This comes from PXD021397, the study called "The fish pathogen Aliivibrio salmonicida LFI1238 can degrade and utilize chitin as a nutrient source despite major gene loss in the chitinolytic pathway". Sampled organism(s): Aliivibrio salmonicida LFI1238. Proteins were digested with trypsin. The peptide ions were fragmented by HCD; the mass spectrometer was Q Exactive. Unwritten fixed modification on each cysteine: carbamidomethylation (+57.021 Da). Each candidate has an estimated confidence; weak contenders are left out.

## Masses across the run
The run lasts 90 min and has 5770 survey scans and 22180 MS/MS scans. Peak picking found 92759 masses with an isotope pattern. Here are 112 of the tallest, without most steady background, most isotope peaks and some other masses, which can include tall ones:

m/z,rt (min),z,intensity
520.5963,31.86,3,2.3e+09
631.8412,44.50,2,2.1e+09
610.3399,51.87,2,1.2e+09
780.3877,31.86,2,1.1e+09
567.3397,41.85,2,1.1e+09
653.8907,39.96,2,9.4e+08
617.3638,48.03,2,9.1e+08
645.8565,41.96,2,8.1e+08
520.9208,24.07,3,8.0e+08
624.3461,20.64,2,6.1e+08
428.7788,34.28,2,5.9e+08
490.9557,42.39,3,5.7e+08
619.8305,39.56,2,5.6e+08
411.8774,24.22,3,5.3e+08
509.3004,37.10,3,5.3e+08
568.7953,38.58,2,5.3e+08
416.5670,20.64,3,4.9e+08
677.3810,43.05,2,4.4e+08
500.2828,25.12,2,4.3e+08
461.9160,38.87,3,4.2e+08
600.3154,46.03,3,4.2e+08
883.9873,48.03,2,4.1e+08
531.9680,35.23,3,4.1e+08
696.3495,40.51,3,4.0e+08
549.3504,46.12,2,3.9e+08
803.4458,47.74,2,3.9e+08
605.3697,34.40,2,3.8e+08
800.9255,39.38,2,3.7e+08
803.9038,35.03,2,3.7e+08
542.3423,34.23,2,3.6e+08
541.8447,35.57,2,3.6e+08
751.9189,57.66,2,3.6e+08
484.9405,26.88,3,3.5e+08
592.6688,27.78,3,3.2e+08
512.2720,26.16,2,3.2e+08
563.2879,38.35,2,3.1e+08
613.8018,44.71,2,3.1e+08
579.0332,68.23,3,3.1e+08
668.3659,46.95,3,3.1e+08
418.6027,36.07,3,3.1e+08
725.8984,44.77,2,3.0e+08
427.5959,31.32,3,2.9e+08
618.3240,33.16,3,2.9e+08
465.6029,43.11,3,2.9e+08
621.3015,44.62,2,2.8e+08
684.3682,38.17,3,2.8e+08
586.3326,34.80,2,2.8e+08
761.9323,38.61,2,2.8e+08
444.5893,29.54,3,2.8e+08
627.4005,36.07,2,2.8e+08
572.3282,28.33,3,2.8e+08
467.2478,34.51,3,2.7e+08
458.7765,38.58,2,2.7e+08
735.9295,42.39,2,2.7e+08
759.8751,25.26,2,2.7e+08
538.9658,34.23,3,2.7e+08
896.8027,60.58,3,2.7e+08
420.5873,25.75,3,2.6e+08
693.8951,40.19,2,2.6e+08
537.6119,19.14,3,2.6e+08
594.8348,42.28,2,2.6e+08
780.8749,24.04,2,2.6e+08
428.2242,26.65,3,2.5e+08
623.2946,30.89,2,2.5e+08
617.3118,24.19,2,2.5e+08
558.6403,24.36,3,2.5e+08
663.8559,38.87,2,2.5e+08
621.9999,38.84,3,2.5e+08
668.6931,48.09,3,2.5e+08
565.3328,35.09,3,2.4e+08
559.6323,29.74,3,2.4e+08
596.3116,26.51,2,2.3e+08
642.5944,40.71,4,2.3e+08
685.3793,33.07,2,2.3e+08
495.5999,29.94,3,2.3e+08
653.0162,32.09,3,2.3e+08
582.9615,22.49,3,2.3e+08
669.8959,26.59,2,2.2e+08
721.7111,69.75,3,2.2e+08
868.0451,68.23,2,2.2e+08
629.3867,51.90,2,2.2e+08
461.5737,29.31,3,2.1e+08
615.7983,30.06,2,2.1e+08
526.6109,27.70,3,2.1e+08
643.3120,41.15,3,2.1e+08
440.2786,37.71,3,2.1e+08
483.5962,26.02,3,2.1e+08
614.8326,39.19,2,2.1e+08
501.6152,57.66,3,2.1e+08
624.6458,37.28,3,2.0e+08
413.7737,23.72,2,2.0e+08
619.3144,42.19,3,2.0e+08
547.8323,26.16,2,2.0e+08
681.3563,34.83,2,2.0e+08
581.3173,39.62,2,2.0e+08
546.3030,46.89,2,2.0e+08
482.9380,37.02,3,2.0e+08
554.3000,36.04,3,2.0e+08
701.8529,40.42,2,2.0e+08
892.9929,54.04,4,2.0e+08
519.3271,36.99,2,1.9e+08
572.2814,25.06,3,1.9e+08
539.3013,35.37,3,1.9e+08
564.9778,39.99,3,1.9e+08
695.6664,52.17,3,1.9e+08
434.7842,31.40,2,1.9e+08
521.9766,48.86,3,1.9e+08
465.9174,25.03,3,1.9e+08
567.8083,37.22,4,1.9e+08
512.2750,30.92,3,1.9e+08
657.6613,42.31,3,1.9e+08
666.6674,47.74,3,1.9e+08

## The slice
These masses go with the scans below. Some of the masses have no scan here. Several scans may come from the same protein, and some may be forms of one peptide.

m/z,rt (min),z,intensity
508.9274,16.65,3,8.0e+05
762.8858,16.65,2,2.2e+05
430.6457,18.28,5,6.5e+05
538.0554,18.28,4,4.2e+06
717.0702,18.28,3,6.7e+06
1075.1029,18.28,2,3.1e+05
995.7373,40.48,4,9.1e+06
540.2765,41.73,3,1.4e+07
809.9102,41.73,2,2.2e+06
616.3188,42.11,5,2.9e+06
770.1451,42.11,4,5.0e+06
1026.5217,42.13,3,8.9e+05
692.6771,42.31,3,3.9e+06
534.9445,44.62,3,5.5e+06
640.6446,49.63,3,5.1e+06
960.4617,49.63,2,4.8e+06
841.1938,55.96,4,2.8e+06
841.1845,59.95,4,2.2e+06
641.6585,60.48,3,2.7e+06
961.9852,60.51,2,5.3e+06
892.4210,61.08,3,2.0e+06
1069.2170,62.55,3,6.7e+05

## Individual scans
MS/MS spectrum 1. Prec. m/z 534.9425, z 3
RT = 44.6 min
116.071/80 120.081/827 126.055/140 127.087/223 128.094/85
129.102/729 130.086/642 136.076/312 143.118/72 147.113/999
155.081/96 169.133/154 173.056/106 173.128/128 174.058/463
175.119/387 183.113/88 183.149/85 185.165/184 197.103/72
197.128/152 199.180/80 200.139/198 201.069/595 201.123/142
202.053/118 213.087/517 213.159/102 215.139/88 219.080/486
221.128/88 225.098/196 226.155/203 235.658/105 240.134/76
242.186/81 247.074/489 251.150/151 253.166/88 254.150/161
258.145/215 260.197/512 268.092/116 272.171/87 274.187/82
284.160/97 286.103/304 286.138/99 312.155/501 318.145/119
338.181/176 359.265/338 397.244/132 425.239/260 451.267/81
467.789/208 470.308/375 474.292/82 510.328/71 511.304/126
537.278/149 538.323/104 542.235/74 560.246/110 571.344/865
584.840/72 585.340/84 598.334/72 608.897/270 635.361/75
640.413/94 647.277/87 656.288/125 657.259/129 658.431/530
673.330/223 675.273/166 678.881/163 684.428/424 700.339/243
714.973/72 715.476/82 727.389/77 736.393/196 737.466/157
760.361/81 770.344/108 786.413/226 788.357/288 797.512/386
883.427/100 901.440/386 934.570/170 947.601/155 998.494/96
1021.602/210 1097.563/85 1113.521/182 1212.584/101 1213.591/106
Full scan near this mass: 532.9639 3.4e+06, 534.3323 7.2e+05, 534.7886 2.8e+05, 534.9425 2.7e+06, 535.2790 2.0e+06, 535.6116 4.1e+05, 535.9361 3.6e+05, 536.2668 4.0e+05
Top candidate: MDSTFSHLLPDVIK
Probability: 0.99
Source protein: 3'(2'),5'-bisphosphate nucleotidase CysQ (cysQ, B6ENV9)
Annotation: 147.11 y1 | 260.20 y2 | 359.27 y3 | 474.29 y4 | 571.34 y5 | 684.43 y6 | 797.51 y7 | 934.57 y8 | 467.79 y8^2 | 1021.60 y9 | 511.30 y9^2 | 584.84 y10^2 | 635.36 y11^2 | 678.88 y12^2 | 736.39 y13^2 | 247.07 b2 | 129.10 y1-H2O | 130.09 y1-NH3 | 242.19 y2-H2O | 727.39 y13-H2O^2 | 219.08 a2 | 312.16 int. PDV | 338.18 int. SHL | 425.24 int. LPDV | 451.27 int. SHLL | 120.08 imm F | 585.34 y10^2 13C

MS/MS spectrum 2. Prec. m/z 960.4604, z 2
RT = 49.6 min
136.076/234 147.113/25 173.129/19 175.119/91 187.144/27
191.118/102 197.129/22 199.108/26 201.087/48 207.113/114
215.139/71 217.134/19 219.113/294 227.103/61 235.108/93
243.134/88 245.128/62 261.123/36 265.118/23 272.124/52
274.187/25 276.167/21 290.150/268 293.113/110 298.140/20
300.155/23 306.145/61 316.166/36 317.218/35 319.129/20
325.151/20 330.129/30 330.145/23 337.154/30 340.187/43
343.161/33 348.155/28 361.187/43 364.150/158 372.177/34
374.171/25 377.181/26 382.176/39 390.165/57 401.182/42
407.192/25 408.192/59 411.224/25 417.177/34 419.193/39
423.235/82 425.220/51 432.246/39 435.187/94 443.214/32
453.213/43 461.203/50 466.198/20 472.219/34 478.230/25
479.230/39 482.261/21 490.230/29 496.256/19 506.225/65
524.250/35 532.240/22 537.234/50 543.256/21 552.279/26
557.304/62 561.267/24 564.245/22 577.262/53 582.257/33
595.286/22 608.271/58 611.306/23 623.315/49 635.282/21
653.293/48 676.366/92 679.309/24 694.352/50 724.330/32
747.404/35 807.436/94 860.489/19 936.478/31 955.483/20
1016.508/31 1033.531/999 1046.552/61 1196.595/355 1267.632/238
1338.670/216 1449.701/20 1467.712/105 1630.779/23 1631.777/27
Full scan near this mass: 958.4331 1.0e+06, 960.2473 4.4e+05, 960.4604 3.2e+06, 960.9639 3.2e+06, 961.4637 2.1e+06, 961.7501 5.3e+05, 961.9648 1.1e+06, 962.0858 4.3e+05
Top candidate: FAAYEAAYPELAAEFTR
Probability: 0.99
Source protein: Transketolase (tktA, B6ERE1)
Annotation: 175.12 y1 | 276.17 y2 | 423.24 y3 | 552.28 y4 | 623.32 y5 | 694.35 y6 | 807.44 y7 | 936.48 y8 | 1033.53 y9 | 1196.60 y10 | 1267.63 y11 | 1338.67 y12 | 1467.71 y13 | 1630.78 y14 | 219.11 b2 | 290.15 b3 | 453.21 b4 | 582.26 b5 | 653.29 b6 | 724.33 b7 | 1016.51 y9-NH3 | 1449.70 y13-H2O | 564.25 b5-H2O | 635.28 b6-H2O | 191.12 a2 | 425.22 a4 | 199.11 int. PE-CO | 201.09 int. EA | 207.11 int. AY-CO | 215.14 int. EL-CO | 227.10 int. PE | 235.11 int. AY | 243.13 int. EL | 261.12 int. YP | 265.12 int. YE-CO | 272.12 int. EAA | 293.11 int. YE | 306.15 int. AAY | 330.15 int. AEF-H2O | 340.19 int. PEL | 348.16 int. AEF | 364.15 int. AYE | 390.17 int. YPE | 411.22 int. PELA | 419.19 int. AAEF | 435.19 int. AAYE | 461.20 int. AYPE | 482.26 int. PELAA | 611.31 int. PELAAE | 136.08 imm Y | 1631.78 y14 13C

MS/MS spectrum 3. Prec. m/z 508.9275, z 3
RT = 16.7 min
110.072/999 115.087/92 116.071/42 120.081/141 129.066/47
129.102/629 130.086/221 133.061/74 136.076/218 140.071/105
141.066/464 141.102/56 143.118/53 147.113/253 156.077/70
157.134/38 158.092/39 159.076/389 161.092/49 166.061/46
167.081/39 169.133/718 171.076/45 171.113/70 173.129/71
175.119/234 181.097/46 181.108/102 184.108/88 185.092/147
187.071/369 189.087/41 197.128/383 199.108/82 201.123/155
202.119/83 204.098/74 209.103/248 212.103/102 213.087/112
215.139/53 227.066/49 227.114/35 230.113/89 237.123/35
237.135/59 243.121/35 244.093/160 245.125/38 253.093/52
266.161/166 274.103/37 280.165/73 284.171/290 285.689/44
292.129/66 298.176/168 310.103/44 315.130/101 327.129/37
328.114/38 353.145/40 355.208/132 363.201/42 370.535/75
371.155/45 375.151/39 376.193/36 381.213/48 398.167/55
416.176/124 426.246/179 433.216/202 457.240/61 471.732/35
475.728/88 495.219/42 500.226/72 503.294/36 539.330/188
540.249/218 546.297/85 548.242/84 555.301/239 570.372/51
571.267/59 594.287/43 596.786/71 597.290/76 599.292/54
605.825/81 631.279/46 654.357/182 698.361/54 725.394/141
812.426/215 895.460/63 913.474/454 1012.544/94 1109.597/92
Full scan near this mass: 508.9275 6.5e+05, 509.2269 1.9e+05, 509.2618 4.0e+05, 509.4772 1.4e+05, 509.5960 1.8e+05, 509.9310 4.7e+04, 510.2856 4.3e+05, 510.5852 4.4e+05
Top candidate: ADQTPVTSADLAAHK
Probability: 0.99
Source protein: 3'(2'),5'-bisphosphate nucleotidase CysQ (cysQ, B6ENV9)
Annotation: 147.11 y1 | 284.17 y2 | 355.21 y3 | 426.25 y4 | 539.33 y5 | 654.36 y6 | 725.39 y7 | 363.20 y7^2 | 812.43 y8 | 913.47 y9 | 457.24 y9^2 | 1012.54 y10 | 1109.60 y11 | 555.30 y11^2 | 605.83 y12^2 | 187.07 b2 | 315.13 b3 | 416.18 b4 | 129.10 y1-H2O | 130.09 y1-NH3 | 266.16 y2-H2O | 895.46 y9-H2O | 546.30 y11-H2O^2 | 398.17 b4-H2O | 495.22 b5-H2O | 594.29 b6-H2O | 159.08 a2 | 274.10 int. SAD | 280.17 int. TPV-H2O | 298.18 int. TPV | 375.15 int. TSAD | 110.07 imm H

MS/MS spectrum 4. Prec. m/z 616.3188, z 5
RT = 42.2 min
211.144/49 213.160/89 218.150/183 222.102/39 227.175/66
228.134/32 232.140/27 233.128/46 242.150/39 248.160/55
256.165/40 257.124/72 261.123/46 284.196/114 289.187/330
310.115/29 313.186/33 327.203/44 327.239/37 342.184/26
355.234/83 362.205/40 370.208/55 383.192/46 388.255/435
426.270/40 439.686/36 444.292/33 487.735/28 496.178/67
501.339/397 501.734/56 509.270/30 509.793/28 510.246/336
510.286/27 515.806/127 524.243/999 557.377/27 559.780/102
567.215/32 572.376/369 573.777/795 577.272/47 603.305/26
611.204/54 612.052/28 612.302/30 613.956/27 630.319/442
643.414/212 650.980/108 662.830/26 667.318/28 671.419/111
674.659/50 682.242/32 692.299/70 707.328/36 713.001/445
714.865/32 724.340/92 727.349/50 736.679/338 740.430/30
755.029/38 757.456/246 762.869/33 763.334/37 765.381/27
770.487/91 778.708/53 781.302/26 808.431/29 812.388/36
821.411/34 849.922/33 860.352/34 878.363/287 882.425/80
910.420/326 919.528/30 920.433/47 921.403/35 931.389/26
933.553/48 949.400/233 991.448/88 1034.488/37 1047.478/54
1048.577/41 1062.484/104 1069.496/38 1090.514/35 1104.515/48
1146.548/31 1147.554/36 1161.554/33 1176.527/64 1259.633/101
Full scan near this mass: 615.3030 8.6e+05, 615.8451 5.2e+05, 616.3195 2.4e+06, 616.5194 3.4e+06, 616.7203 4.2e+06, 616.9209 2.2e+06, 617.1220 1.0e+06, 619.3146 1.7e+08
Top candidate: RFEAYGWHVIPAVDGHDADAINAAIVAAK
Probability: 0.99
Source protein: Transketolase (tktA, B6ERE1)
Annotation: 218.15 y2 | 289.19 y3 | 388.26 y4 | 501.34 y5 | 572.38 y6 | 643.41 y7 | 757.46 y8 | 667.32 b5 | 724.34 b6 | 910.42 b7 | 1047.48 b8 | 524.24 b8^2 | 1146.55 b9 | 573.78 b9^2 | 1259.63 b10 | 630.32 b10^2 | 821.41 b14^2 | 849.92 b15^2 | 650.98 b17^3 | 674.66 b18^3 | 713.00 b19^3 | 1104.52 b20^2 | 736.68 b20^3 | 812.39 b22^3 | 740.43 y8-NH3 | 882.43 a7 | 211.14 int. IP | 213.16 int. VI | 228.13 int. IN | 242.15 int. VAA | 256.17 int. AAI | 257.12 int. NAA | 284.20 int. AIV | 310.12 int. DGH | 355.23 int. AAIV | 370.21 int. AINA | 383.19 int. PAVD | 577.27 int. PAVDGH | 1147.55 b9 13C

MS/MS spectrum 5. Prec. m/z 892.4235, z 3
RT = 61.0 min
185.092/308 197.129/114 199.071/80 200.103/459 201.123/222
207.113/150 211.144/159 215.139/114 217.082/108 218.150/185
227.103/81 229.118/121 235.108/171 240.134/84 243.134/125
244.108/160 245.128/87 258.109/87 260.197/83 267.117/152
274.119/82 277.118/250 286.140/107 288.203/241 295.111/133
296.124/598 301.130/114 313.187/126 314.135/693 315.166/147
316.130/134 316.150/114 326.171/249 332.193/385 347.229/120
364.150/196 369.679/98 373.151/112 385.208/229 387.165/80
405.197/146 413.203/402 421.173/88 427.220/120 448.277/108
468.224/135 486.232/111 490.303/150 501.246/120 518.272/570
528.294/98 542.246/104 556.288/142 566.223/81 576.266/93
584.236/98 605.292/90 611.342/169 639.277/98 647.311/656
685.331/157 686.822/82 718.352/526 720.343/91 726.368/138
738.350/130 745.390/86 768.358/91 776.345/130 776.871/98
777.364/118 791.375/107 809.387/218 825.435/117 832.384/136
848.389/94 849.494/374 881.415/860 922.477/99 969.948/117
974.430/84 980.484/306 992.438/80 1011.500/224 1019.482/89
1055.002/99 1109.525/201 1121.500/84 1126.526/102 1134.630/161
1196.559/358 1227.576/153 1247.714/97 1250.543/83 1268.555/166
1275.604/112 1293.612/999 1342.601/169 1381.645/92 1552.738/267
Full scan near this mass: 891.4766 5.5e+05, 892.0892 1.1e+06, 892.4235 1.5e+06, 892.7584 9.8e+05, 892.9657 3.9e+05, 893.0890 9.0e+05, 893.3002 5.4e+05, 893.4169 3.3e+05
Top candidate: AQLGWEYGSFEIPSEVYAEWNAK with an M+1 precursor
Probability: 0.99
Source protein: Transketolase (tktA, B6ERE1)
Annotation: 218.15 y2 | 332.19 y3 | 518.27 y4 | 647.31 y5 | 718.35 y6 | 881.42 y7 | 980.48 y8 | 1109.53 y9 | 1196.56 y10 | 1293.61 y11 | 200.10 b2 | 313.19 b3 | 556.29 b5 | 685.33 b6 | 848.39 b7 | 992.44 b9 | 1268.56 b11 | 1381.65 b12 | 201.12 y2-NH3 | 315.17 y3-NH3 | 501.25 y4-NH3 | 1275.60 y11-H2O | 974.43 b9-H2O | 1121.50 b10-H2O | 1250.54 b11-H2O | 528.29 a5 | 296.12 int. PSE-H2O | 314.14 int. PSE | 316.15 int. SEV | 364.15 int. SFE | 373.15 int. GWE | 387.17 int. AEW | 413.20 int. PSEV | 421.17 int. GSFE | 427.22 int. EIPS | 486.23 int. LGWE | 576.27 int. PSEVY

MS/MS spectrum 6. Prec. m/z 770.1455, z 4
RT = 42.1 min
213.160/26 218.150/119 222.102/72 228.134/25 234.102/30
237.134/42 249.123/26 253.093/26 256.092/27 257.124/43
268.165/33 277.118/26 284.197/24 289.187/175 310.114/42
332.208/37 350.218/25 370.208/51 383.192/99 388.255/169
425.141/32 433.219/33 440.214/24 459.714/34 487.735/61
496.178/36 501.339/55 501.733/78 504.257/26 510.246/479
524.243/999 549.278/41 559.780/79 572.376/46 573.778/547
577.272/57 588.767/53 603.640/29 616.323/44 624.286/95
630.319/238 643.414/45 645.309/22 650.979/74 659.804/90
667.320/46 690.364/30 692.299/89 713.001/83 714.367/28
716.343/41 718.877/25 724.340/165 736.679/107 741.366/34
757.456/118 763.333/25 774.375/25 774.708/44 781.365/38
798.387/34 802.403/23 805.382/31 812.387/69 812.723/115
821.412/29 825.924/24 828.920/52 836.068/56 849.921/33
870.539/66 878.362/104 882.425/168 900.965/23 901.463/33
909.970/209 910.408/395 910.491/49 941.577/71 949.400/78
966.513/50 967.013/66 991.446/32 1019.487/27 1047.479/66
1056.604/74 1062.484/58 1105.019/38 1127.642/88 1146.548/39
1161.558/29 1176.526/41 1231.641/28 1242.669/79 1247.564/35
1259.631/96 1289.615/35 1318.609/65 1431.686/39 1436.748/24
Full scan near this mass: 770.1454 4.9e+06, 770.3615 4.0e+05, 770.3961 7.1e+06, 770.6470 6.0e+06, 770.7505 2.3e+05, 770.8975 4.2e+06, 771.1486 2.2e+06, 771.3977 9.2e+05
Same neutral mass as scan 4, in a different charge state and at about the same time. Shared peaks include that scan's b22^3, y2, y3, y4, y5, y6, y7 and y8.
Top candidate: RFEAYGWHVIPAVDGHDADAINAAIVAAK
Probability: 0.99
Source protein: Transketolase (tktA, B6ERE1)
Annotation: 218.15 y2 | 289.19 y3 | 388.26 y4 | 501.34 y5 | 572.38 y6 | 643.41 y7 | 757.46 y8 | 870.54 y9 | 941.58 y10 | 1056.60 y11 | 1127.64 y12 | 1242.67 y13 | 690.36 y14^2 | 1436.75 y15 | 718.88 y15^2 | 825.92 y17^2 | 909.97 y19^2 | 966.51 y20^2 | 433.22 b3 | 504.26 b4 | 667.32 b5 | 724.34 b6 | 1047.48 b8 | 524.24 b8^2 | 1146.55 b9 | 573.78 b9^2 | 1259.63 b10 | 630.32 b10^2 | 714.37 b12^2 | 821.41 b14^2 | 849.92 b15^2 | 650.98 b17^3 | 713.00 b19^3 | 736.68 b20^3 | 774.38 b21^3 | 812.39 b22^3 | 836.07 b23^3 | 900.97 y19-H2O^2 | 901.46 y19-NH3^2 | 1019.49 a8 | 1231.64 a10 | 213.16 int. VI | 228.13 int. IN | 237.13 int. HV | 249.12 int. FE-CO | 253.09 int. HD | 257.12 int. NAA | 268.17 int. PAV | 277.12 int. FE | 284.20 int. AIV | 310.11 int. DGH | 350.22 int. HVI | 370.21 int. AINA | 383.19 int. PAVD | 425.14 int. DGHD | 440.21 int. PAVDG | 577.27 int. PAVDGH | 774.71 b21^3 13C | 812.72 b22^3 13C | 967.01 y20^2 13C

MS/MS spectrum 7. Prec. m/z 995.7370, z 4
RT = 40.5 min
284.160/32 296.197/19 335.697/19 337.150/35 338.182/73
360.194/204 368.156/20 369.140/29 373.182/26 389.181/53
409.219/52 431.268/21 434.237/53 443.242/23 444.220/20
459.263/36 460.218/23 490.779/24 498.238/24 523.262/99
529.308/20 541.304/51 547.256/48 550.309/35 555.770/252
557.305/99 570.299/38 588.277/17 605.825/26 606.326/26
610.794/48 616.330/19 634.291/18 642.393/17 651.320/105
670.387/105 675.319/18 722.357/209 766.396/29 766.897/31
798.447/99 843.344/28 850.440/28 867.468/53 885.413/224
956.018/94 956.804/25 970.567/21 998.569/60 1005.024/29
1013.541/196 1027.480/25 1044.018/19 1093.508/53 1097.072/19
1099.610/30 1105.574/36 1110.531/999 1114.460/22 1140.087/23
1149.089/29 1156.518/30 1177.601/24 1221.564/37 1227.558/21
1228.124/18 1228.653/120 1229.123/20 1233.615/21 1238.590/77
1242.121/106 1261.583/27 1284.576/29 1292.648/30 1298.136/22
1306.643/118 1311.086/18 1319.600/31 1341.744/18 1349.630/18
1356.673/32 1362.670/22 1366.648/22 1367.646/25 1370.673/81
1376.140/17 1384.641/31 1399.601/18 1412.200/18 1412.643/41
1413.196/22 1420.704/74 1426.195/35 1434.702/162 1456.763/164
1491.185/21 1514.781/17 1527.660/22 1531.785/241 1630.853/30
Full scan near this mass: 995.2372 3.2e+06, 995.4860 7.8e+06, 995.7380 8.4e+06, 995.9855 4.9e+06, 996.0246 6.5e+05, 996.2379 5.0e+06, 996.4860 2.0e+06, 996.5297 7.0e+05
Top candidate: unidentified
Several fragments fit a peptide of similar m/z: M(+15.99)IVVPNGGVIGSPITNYSR (2+, m/z 995.53): 360.19 b3 | 459.26 b4 | 850.44 y7 | 1531.79 y15 | 1630.85 y16

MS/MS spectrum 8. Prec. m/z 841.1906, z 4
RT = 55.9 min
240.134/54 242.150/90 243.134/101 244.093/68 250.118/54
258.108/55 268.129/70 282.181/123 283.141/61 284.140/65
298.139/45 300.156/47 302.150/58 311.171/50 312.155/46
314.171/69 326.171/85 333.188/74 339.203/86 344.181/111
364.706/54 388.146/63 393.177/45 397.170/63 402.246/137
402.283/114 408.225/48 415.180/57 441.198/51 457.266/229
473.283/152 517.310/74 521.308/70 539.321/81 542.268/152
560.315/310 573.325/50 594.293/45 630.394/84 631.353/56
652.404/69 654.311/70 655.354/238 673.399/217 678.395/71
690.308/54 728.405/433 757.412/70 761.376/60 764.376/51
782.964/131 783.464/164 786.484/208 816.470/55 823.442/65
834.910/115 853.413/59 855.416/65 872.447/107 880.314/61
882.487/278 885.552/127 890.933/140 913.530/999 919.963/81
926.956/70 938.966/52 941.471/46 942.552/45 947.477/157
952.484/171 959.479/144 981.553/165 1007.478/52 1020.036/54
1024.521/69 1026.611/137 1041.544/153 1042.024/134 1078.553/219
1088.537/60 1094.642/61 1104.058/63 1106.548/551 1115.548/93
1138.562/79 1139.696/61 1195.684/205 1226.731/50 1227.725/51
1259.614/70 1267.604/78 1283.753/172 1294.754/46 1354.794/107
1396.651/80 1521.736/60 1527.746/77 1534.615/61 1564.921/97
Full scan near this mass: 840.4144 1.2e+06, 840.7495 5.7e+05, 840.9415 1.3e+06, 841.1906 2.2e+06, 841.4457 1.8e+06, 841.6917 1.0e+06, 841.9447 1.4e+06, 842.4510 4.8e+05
Top candidate: RVNGDLPAEWEEKANAIIAELQANPANIASR with an M+1 precursor
Probability: 0.99
Source protein: Transketolase (tktA, B6ERE1)
Annotation: 333.19 y3 | 560.32 y5 | 631.35 y6 | 728.41 y7 | 364.71 y7^2 | 1041.54 y10 | 542.27 b5 | 655.35 b6 | 823.44 b8 | 952.48 b9 | 1138.56 b10 | 1267.60 b11 | 1396.65 b12 | 855.42 b15^2 | 890.93 b16^2 | 594.29 b16^3 | 947.48 b17^2 | 1104.06 b20^2 | 1024.52 y10-NH3 | 690.31 b12-NH3^2 | 938.97 b17-NH3^2 | 282.18 int. LPA | 283.14 int. ANP | 298.14 int. PAE | 314.17 int. IAE | 326.17 int. DLP

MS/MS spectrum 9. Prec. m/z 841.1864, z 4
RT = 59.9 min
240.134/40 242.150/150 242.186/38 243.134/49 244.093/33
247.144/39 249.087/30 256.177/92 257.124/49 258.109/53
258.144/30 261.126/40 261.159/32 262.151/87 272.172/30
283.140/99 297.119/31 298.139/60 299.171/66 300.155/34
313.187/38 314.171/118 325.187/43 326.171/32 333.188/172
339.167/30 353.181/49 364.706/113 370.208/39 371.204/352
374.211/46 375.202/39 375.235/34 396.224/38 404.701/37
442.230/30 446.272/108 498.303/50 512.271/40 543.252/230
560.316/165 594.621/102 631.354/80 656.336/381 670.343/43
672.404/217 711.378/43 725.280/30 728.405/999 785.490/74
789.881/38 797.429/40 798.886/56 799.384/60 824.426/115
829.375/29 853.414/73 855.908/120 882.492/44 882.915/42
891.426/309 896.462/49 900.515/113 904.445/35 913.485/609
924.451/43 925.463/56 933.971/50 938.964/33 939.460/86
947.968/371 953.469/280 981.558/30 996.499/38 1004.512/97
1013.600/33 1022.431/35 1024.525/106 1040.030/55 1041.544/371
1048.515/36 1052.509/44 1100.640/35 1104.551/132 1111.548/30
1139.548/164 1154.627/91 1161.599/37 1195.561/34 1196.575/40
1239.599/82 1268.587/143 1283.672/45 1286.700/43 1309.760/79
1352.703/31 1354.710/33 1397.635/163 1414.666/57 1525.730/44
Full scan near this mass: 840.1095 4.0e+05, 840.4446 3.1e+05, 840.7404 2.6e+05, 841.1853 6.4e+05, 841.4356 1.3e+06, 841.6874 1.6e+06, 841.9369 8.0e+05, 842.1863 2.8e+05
Top candidate: RVN(+0.98)GDLPAEWEEKANAIIAELQANPANIASR
Probability: 0.98
Source protein: Transketolase (tktA, B6ERE1)
Annotation: 262.15 y2 | 333.19 y3 | 446.27 y4 | 560.32 y5 | 631.35 y6 | 728.41 y7 | 364.71 y7^2 | 913.49 y9 | 1041.54 y10 | 1154.63 y11 | 1283.67 y12 | 1354.71 y13 | 256.18 b2 | 371.20 b3 | 543.25 b5 | 656.34 b6 | 824.43 b8 | 953.47 b9 | 1139.55 b10 | 1268.59 b11 | 1397.64 b12 | 1525.73 b13 | 798.89 b14^2 | 855.91 b15^2 | 891.43 b16^2 | 594.62 b16^3 | 947.97 b17^2 | 1004.51 b18^2 | 1040.03 b19^2 | 1104.55 b20^2 | 711.38 y7-NH3 | 896.46 y9-NH3 | 1024.53 y10-NH3 | 512.27 y10-H2O^2 | 789.88 b14-H2O^2 | 882.92 b16-NH3^2 | 938.96 b17-H2O^2 | 939.46 b17-NH3^2 | 1111.55 a10 | 240.13 int. EK-H2O | 242.15 int. LQ | 243.13 int. EL | 257.12 int. ANA | 258.14 int. EK | 283.14 int. ANP | 298.14 int. PAE | 299.17 int. NAI | 313.19 int. LQA | 314.17 int. IAE | 326.17 int. DLP | 370.21 int. ANAI | 396.22 int. PANI | 442.23 int. AELQ | 799.38 b14^2 13C

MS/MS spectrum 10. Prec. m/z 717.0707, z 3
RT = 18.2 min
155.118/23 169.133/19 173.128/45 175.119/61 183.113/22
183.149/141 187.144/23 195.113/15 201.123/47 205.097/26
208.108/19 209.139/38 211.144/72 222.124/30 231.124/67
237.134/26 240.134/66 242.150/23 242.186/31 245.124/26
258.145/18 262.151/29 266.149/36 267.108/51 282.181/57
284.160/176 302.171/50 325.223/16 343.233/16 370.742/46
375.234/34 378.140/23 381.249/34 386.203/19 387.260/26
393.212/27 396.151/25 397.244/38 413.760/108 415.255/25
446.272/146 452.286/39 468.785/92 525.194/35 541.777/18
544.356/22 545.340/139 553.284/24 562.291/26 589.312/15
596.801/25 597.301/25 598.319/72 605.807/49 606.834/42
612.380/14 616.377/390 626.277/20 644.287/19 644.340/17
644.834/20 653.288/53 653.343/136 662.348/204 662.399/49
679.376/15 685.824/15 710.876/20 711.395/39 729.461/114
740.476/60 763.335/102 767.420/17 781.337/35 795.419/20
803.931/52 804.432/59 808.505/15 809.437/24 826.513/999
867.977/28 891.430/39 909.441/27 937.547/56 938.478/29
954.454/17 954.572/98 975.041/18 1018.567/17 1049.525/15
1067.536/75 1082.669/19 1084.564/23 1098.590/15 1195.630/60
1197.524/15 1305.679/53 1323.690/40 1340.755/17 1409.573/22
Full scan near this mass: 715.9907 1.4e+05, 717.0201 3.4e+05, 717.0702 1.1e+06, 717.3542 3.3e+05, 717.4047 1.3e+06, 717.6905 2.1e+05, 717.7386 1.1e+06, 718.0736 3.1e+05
Top candidate: ISTLKHEEEKQPIAVAISR
Probability: 0.99
Source protein: 3'(2'),5'-bisphosphate nucleotidase CysQ (cysQ, B6ENV9)
Annotation: 175.12 y1 | 262.15 y2 | 375.23 y3 | 446.27 y4 | 545.34 y5 | 616.38 y6 | 729.46 y7 | 826.51 y8 | 413.76 y8^2 | 954.57 y9 | 1082.67 y10 | 1340.76 y12 | 803.93 y14^2 | 867.98 y15^2 | 975.04 y17^2 | 1018.57 y18^2 | 679.38 y18^3 | 201.12 b2 | 302.17 b3 | 415.26 b4 | 1067.54 b9 | 1195.63 b10 | 598.32 b10^2 | 1323.69 b11 | 662.35 b11^2 | 710.88 b12^2 | 767.42 b13^2 | 245.12 y2-NH3 | 808.51 y8-H2O | 937.55 y9-NH3 | 468.79 y9-H2O^2 | 795.42 y14-NH3^2 | 183.11 b2-H2O | 284.16 b3-H2O | 397.24 b4-H2O | 662.40 b6-H2O | 1049.53 b9-H2O | 589.31 b10-H2O^2 | 1305.68 b11-H2O | 653.34 b11-H2O^2 | 173.13 a2 | 387.26 a4 | 711.40 parent-NH3^3 | 183.15 int. PI-CO | 211.14 int. PI | 240.13 int. EK-H2O | 242.15 int. AVA | 242.19 int. LK | 258.15 int. EK | 267.11 int. HE | 282.18 int. PIA | 325.22 int. TLK-H2O | 343.23 int. TLK | 378.14 int. HEE-H2O | 381.25 int. PIAV | 386.20 int. EKQ | 396.15 int. HEE | 452.29 int. PIAVA | 525.19 int. HEEE | 804.43 y14^2 13C
Probable second peptide in the scan: YNRWENSTGGEDPVQIRK (3+, m/z 717.02): 544.36 y4 | 740.48 y6 | 1098.59 y10 | 1409.57 b12

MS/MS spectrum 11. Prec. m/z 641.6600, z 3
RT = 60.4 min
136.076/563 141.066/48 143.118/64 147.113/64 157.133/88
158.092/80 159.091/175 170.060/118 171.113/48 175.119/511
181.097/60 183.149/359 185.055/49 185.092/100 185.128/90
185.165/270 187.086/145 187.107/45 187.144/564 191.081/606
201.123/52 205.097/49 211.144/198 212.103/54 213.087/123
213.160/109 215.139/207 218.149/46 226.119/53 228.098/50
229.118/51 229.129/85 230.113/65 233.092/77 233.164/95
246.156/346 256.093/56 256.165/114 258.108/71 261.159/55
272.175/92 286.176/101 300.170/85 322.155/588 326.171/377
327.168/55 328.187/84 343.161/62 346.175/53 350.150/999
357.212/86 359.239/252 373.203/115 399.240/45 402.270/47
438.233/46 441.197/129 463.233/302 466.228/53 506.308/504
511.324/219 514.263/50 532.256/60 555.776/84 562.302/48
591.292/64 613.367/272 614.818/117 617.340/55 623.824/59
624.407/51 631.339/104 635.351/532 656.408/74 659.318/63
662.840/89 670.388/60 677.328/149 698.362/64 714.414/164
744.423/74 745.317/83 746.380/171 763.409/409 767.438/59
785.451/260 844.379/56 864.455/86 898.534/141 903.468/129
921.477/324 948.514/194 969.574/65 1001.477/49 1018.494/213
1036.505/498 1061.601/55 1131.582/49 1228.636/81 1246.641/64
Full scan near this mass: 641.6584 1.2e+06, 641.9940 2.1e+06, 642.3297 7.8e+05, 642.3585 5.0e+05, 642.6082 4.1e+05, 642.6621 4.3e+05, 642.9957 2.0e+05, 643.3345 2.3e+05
Top candidate: YWLVDPLDGTQEFIAR
Probability: 0.99
Source protein: 3'(2'),5'-bisphosphate nucleotidase CysQ (cysQ, B6ENV9)
Annotation: 175.12 y1 | 246.16 y2 | 359.24 y3 | 506.31 y4 | 635.35 y5 | 763.41 y6 | 864.46 y7 | 921.48 y8 | 1036.51 y9 | 1246.64 y11 | 623.82 y11^2 | 350.15 b2 | 463.23 b3 | 562.30 b4 | 677.33 b5 | 158.09 y1-NH3 | 229.13 y2-NH3 | 617.34 y5-H2O | 746.38 y6-NH3 | 373.20 y6-H2O^2 | 903.47 y8-H2O | 1018.49 y9-H2O | 1131.58 y10-H2O | 1228.64 y11-H2O | 614.82 y11-H2O^2 | 659.32 b5-H2O | 322.16 a2 | 157.13 int. IA-CO | 183.15 int. PL-CO | 185.09 int. DP-CO | 185.13 int. IA | 185.17 int. LV-CO | 201.12 int. LD-CO | 211.14 int. PL | 212.10 int. TQ-H2O | 213.09 int. DP | 213.16 int. LV | 229.12 int. LD | 230.11 int. TQ | 233.16 int. FI-CO | 258.11 int. QE | 261.16 int. FI | 272.18 int. WL-CO | 300.17 int. WL | 326.17 int. DPL | 328.19 int. LVD | 399.24 int. WLV | 441.20 int. DPLD | 514.26 int. WLVD | 136.08 imm Y | 159.09 imm W

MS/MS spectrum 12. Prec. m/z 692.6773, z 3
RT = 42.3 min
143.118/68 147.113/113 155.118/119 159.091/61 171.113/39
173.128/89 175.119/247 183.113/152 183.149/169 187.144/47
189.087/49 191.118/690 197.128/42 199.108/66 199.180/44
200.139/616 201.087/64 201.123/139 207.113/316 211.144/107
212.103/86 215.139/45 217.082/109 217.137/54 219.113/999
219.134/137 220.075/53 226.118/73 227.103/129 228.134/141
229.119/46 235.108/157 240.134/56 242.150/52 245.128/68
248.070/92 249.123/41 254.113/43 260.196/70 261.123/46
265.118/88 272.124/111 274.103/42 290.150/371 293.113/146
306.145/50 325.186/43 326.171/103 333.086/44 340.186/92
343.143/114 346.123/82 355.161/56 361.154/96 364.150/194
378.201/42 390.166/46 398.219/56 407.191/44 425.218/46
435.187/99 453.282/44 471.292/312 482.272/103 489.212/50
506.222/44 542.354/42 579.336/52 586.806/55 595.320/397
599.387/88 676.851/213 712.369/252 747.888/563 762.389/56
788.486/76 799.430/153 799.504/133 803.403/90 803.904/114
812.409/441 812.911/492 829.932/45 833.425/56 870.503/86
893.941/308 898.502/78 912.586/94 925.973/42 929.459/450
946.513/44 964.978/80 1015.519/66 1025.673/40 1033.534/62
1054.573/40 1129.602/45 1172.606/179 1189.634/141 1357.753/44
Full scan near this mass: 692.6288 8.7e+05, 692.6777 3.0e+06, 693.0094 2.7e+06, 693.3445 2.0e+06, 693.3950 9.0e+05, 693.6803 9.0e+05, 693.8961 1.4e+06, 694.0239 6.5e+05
Against scan 2, the neutral mass is about 156.10 Da heavier. Shared peaks include scan 2's b2, b3 and y1. Moved by the same mass: that scan's y3 to 579.34 (y4 here), y9 to 1189.63 (y10 here).
Top candidate: FAAYEAAYPELAAEFTRR
Probability: 0.99
Source protein: Transketolase (tktA, B6ERE1)
Annotation: 175.12 y1 | 579.34 y4 | 482.27 y8^2 | 1189.63 y10 | 595.32 y10^2 | 676.85 y11^2 | 712.37 y12^2 | 747.89 y13^2 | 812.41 y14^2 | 893.94 y15^2 | 929.46 y16^2 | 964.98 y17^2 | 219.11 b2 | 290.15 b3 | 762.39 y6-NH3 | 833.43 y7-NH3 | 946.51 y8-NH3 | 1172.61 y10-NH3 | 586.81 y10-NH3^2 | 803.40 y14-H2O^2 | 191.12 a2 | 199.11 int. PE-CO | 201.09 int. EA | 207.11 int. AY-CO | 227.10 int. PE | 235.11 int. AY | 249.12 int. FT | 254.11 int. EAA-H2O | 261.12 int. YP | 265.12 int. YE-CO | 272.12 int. EAA | 293.11 int. YE | 306.15 int. AAY | 340.19 int. PEL | 364.15 int. AYE | 390.17 int. YPE | 435.19 int. AAYE | 803.90 y14-H2O^2 13C | 812.91 y14^2 13C
Probable second peptide in the scan: NISEEFGCDIISLKPNIK (3+, m/z 693.03): 147.11 y1 | 228.13 b2 | 260.20 y2 | 471.29 y4 | 599.39 y5 | 799.50 y7 | 912.59 y8 | 1025.67 y9 | 1357.75 y12

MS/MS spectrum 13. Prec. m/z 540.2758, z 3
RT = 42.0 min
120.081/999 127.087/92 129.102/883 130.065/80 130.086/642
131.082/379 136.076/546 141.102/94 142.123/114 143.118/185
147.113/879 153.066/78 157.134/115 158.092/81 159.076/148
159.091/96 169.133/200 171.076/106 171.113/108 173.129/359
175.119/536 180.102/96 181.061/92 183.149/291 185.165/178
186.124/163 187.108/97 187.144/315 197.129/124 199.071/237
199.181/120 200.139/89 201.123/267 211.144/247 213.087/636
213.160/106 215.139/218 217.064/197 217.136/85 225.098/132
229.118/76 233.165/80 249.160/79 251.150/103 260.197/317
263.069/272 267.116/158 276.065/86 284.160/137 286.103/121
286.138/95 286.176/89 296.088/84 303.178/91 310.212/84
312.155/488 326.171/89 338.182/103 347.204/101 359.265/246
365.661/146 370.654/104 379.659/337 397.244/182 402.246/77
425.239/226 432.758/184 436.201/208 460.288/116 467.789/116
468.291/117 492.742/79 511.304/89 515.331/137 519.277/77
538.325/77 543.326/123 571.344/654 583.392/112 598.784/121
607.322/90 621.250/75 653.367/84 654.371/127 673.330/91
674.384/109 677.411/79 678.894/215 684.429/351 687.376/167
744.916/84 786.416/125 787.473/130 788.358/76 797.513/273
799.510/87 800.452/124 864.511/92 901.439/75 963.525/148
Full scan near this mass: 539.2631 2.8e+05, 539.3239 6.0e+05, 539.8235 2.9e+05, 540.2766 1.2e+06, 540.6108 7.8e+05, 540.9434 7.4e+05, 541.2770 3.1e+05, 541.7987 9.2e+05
Against scan 1, this peptide measures about 16.00 Da heavier. Shared peaks include that scan's y1, y2, y3, y5, y6, y7, y8^2 and y9^2. Shifted by that mass: that scan's b2 to 263.07.
Top candidate: M(+15.99)DSTFSHLLPDVIK
Probability: 0.99
Source protein: 3'(2'),5'-bisphosphate nucleotidase CysQ (cysQ, B6ENV9)
Annotation: 147.11 y1 | 260.20 y2 | 359.27 y3 | 571.34 y5 | 286.18 y5^2 | 684.43 y6 | 797.51 y7 | 467.79 y8^2 | 511.30 y9^2 | 263.07 b2 | 129.10 y1-H2O | 130.09 y1-NH3 | 199.07 b2-CH4SO | 286.10 b3-CH4SO | 621.25 b6-CH4SO | 312.16 int. PDV | 326.17 int. LPD | 338.18 int. SHL | 425.24 int. LPDV | 120.08 imm F | 468.29 y8^2 13C

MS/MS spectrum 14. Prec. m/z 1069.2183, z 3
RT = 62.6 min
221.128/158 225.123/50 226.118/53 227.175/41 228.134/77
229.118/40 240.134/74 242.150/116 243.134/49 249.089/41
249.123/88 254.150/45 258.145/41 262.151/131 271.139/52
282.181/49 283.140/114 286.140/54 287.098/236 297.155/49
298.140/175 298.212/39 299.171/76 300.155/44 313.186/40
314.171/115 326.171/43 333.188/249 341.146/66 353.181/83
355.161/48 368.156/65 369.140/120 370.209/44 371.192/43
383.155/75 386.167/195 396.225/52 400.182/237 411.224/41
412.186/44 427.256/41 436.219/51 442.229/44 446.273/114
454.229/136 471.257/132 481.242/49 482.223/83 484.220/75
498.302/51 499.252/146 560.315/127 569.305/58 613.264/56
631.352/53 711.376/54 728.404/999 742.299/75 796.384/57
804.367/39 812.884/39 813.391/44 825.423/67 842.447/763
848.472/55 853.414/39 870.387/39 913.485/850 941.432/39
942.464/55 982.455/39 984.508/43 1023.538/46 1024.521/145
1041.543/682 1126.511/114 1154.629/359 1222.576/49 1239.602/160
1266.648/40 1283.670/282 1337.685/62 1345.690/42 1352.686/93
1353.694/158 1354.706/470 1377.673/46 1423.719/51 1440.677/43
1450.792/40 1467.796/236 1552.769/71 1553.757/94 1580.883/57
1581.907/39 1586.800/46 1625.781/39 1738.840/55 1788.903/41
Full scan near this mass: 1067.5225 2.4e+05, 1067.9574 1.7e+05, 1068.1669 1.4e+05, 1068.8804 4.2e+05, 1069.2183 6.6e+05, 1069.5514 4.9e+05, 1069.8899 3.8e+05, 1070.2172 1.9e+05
Top candidate: VNGDLPAEWEEKANAIIAELQANPANIASR with an M+1 precursor
Probability: 0.99
Source protein: Transketolase (tktA, B6ERE1)
Annotation: 262.15 y2 | 333.19 y3 | 446.27 y4 | 560.32 y5 | 631.35 y6 | 728.40 y7 | 842.45 y8 | 913.49 y9 | 1041.54 y10 | 1154.63 y11 | 1283.67 y12 | 1354.71 y13 | 1467.80 y14 | 1580.88 y15 | 1353.69 y25^2 | 271.14 b3 | 386.17 b4 | 499.25 b5 | 796.38 b8 | 982.46 b9 | 812.88 b15^2 | 711.38 y7-NH3 | 825.42 y8-NH3 | 1023.54 y10-H2O | 1024.52 y10-NH3 | 569.31 y11-NH3^2 | 1266.65 y12-NH3 | 1337.69 y13-NH3 | 368.16 b4-H2O | 369.14 b4-NH3 | 481.24 b5-H2O | 482.22 b5-NH3 | 804.37 b15-NH3^2 | 471.26 a5 | 225.12 int. EL-H2O | 227.18 int. II | 228.13 int. NI | 229.12 int. DL | 240.13 int. EK-H2O | 242.15 int. LQ | 243.13 int. EL | 258.15 int. EK | 282.18 int. LPA | 283.14 int. ANP | 286.14 int. GDL | 287.10 int. NGD | 298.14 int. PAE | 298.21 int. AII | 299.17 int. NAI | 313.19 int. LQA | 314.17 int. IAE | 326.17 int. DLP | 353.18 int. ELQ-H2O | 370.21 int. ANAI | 371.19 int. ELQ | 396.23 int. PANI | 400.18 int. NGDL | 411.22 int. LPAE | 427.26 int. IIAE | 442.23 int. AELQ | 484.22 int. PAEW | 613.26 int. PAEWE | 742.30 int. PAEWEE | 813.39 b15^2 13C

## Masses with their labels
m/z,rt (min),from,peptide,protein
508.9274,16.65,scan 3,ADQTPVTSADLAAHK,cysQ
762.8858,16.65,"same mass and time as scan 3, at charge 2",ADQTPVTSADLAAHK,cysQ
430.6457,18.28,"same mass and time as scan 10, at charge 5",ISTLKHEEEKQPIAVAISR,cysQ
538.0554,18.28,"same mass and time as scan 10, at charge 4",ISTLKHEEEKQPIAVAISR,cysQ
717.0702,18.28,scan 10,ISTLKHEEEKQPIAVAISR,cysQ
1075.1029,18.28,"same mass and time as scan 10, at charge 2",ISTLKHEEEKQPIAVAISR,cysQ
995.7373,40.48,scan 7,unlabelled,-
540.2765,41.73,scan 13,M(+15.99)DSTFSHLLPDVIK,cysQ
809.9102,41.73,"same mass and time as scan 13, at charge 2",M(+15.99)DSTFSHLLPDVIK,cysQ
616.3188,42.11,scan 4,RFEAYGWHVIPAVDGHDADAINAAIVAAK,tktA
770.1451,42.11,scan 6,RFEAYGWHVIPAVDGHDADAINAAIVAAK,tktA
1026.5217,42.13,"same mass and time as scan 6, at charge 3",RFEAYGWHVIPAVDGHDADAINAAIVAAK,tktA
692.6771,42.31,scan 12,FAAYEAAYPELAAEFTRR,tktA
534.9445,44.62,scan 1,MDSTFSHLLPDVIK,cysQ
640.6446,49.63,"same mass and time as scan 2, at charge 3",FAAYEAAYPELAAEFTR,tktA
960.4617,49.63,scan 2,FAAYEAAYPELAAEFTR,tktA
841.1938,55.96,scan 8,RVNGDLPAEWEEKANAIIAELQANPANIASR with an M+1 precursor,tktA
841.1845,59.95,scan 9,RVN(+0.98)GDLPAEWEEKANAIIAELQANPANIASR,tktA
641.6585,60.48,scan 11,YWLVDPLDGTQEFIAR,cysQ
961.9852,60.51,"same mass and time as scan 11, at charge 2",YWLVDPLDGTQEFIAR,cysQ
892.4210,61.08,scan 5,AQLGWEYGSFEIPSEVYAEWNAK with an M+1 precursor,tktA
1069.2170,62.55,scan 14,VNGDLPAEWEEKANAIIAELQANPANIASR with an M+1 precursor,tktA

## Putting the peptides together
- Scans 1, 3, 10, 11 and 13: 4 peptides of 3'(2'),5'-bisphosphate nucleotidase CysQ (cysQ, B6ENV9). These scans cover residues 1-14, 38-52, 86-101 and 151-169 of its 272 residues.
- Scans 2, 4, 5, 6, 8, 9, 12 and 14: 6 peptides of Transketolase (tktA, B6ERE1). These scans cover residues 203-231, 273-295 and 309-356 of its 663 residues.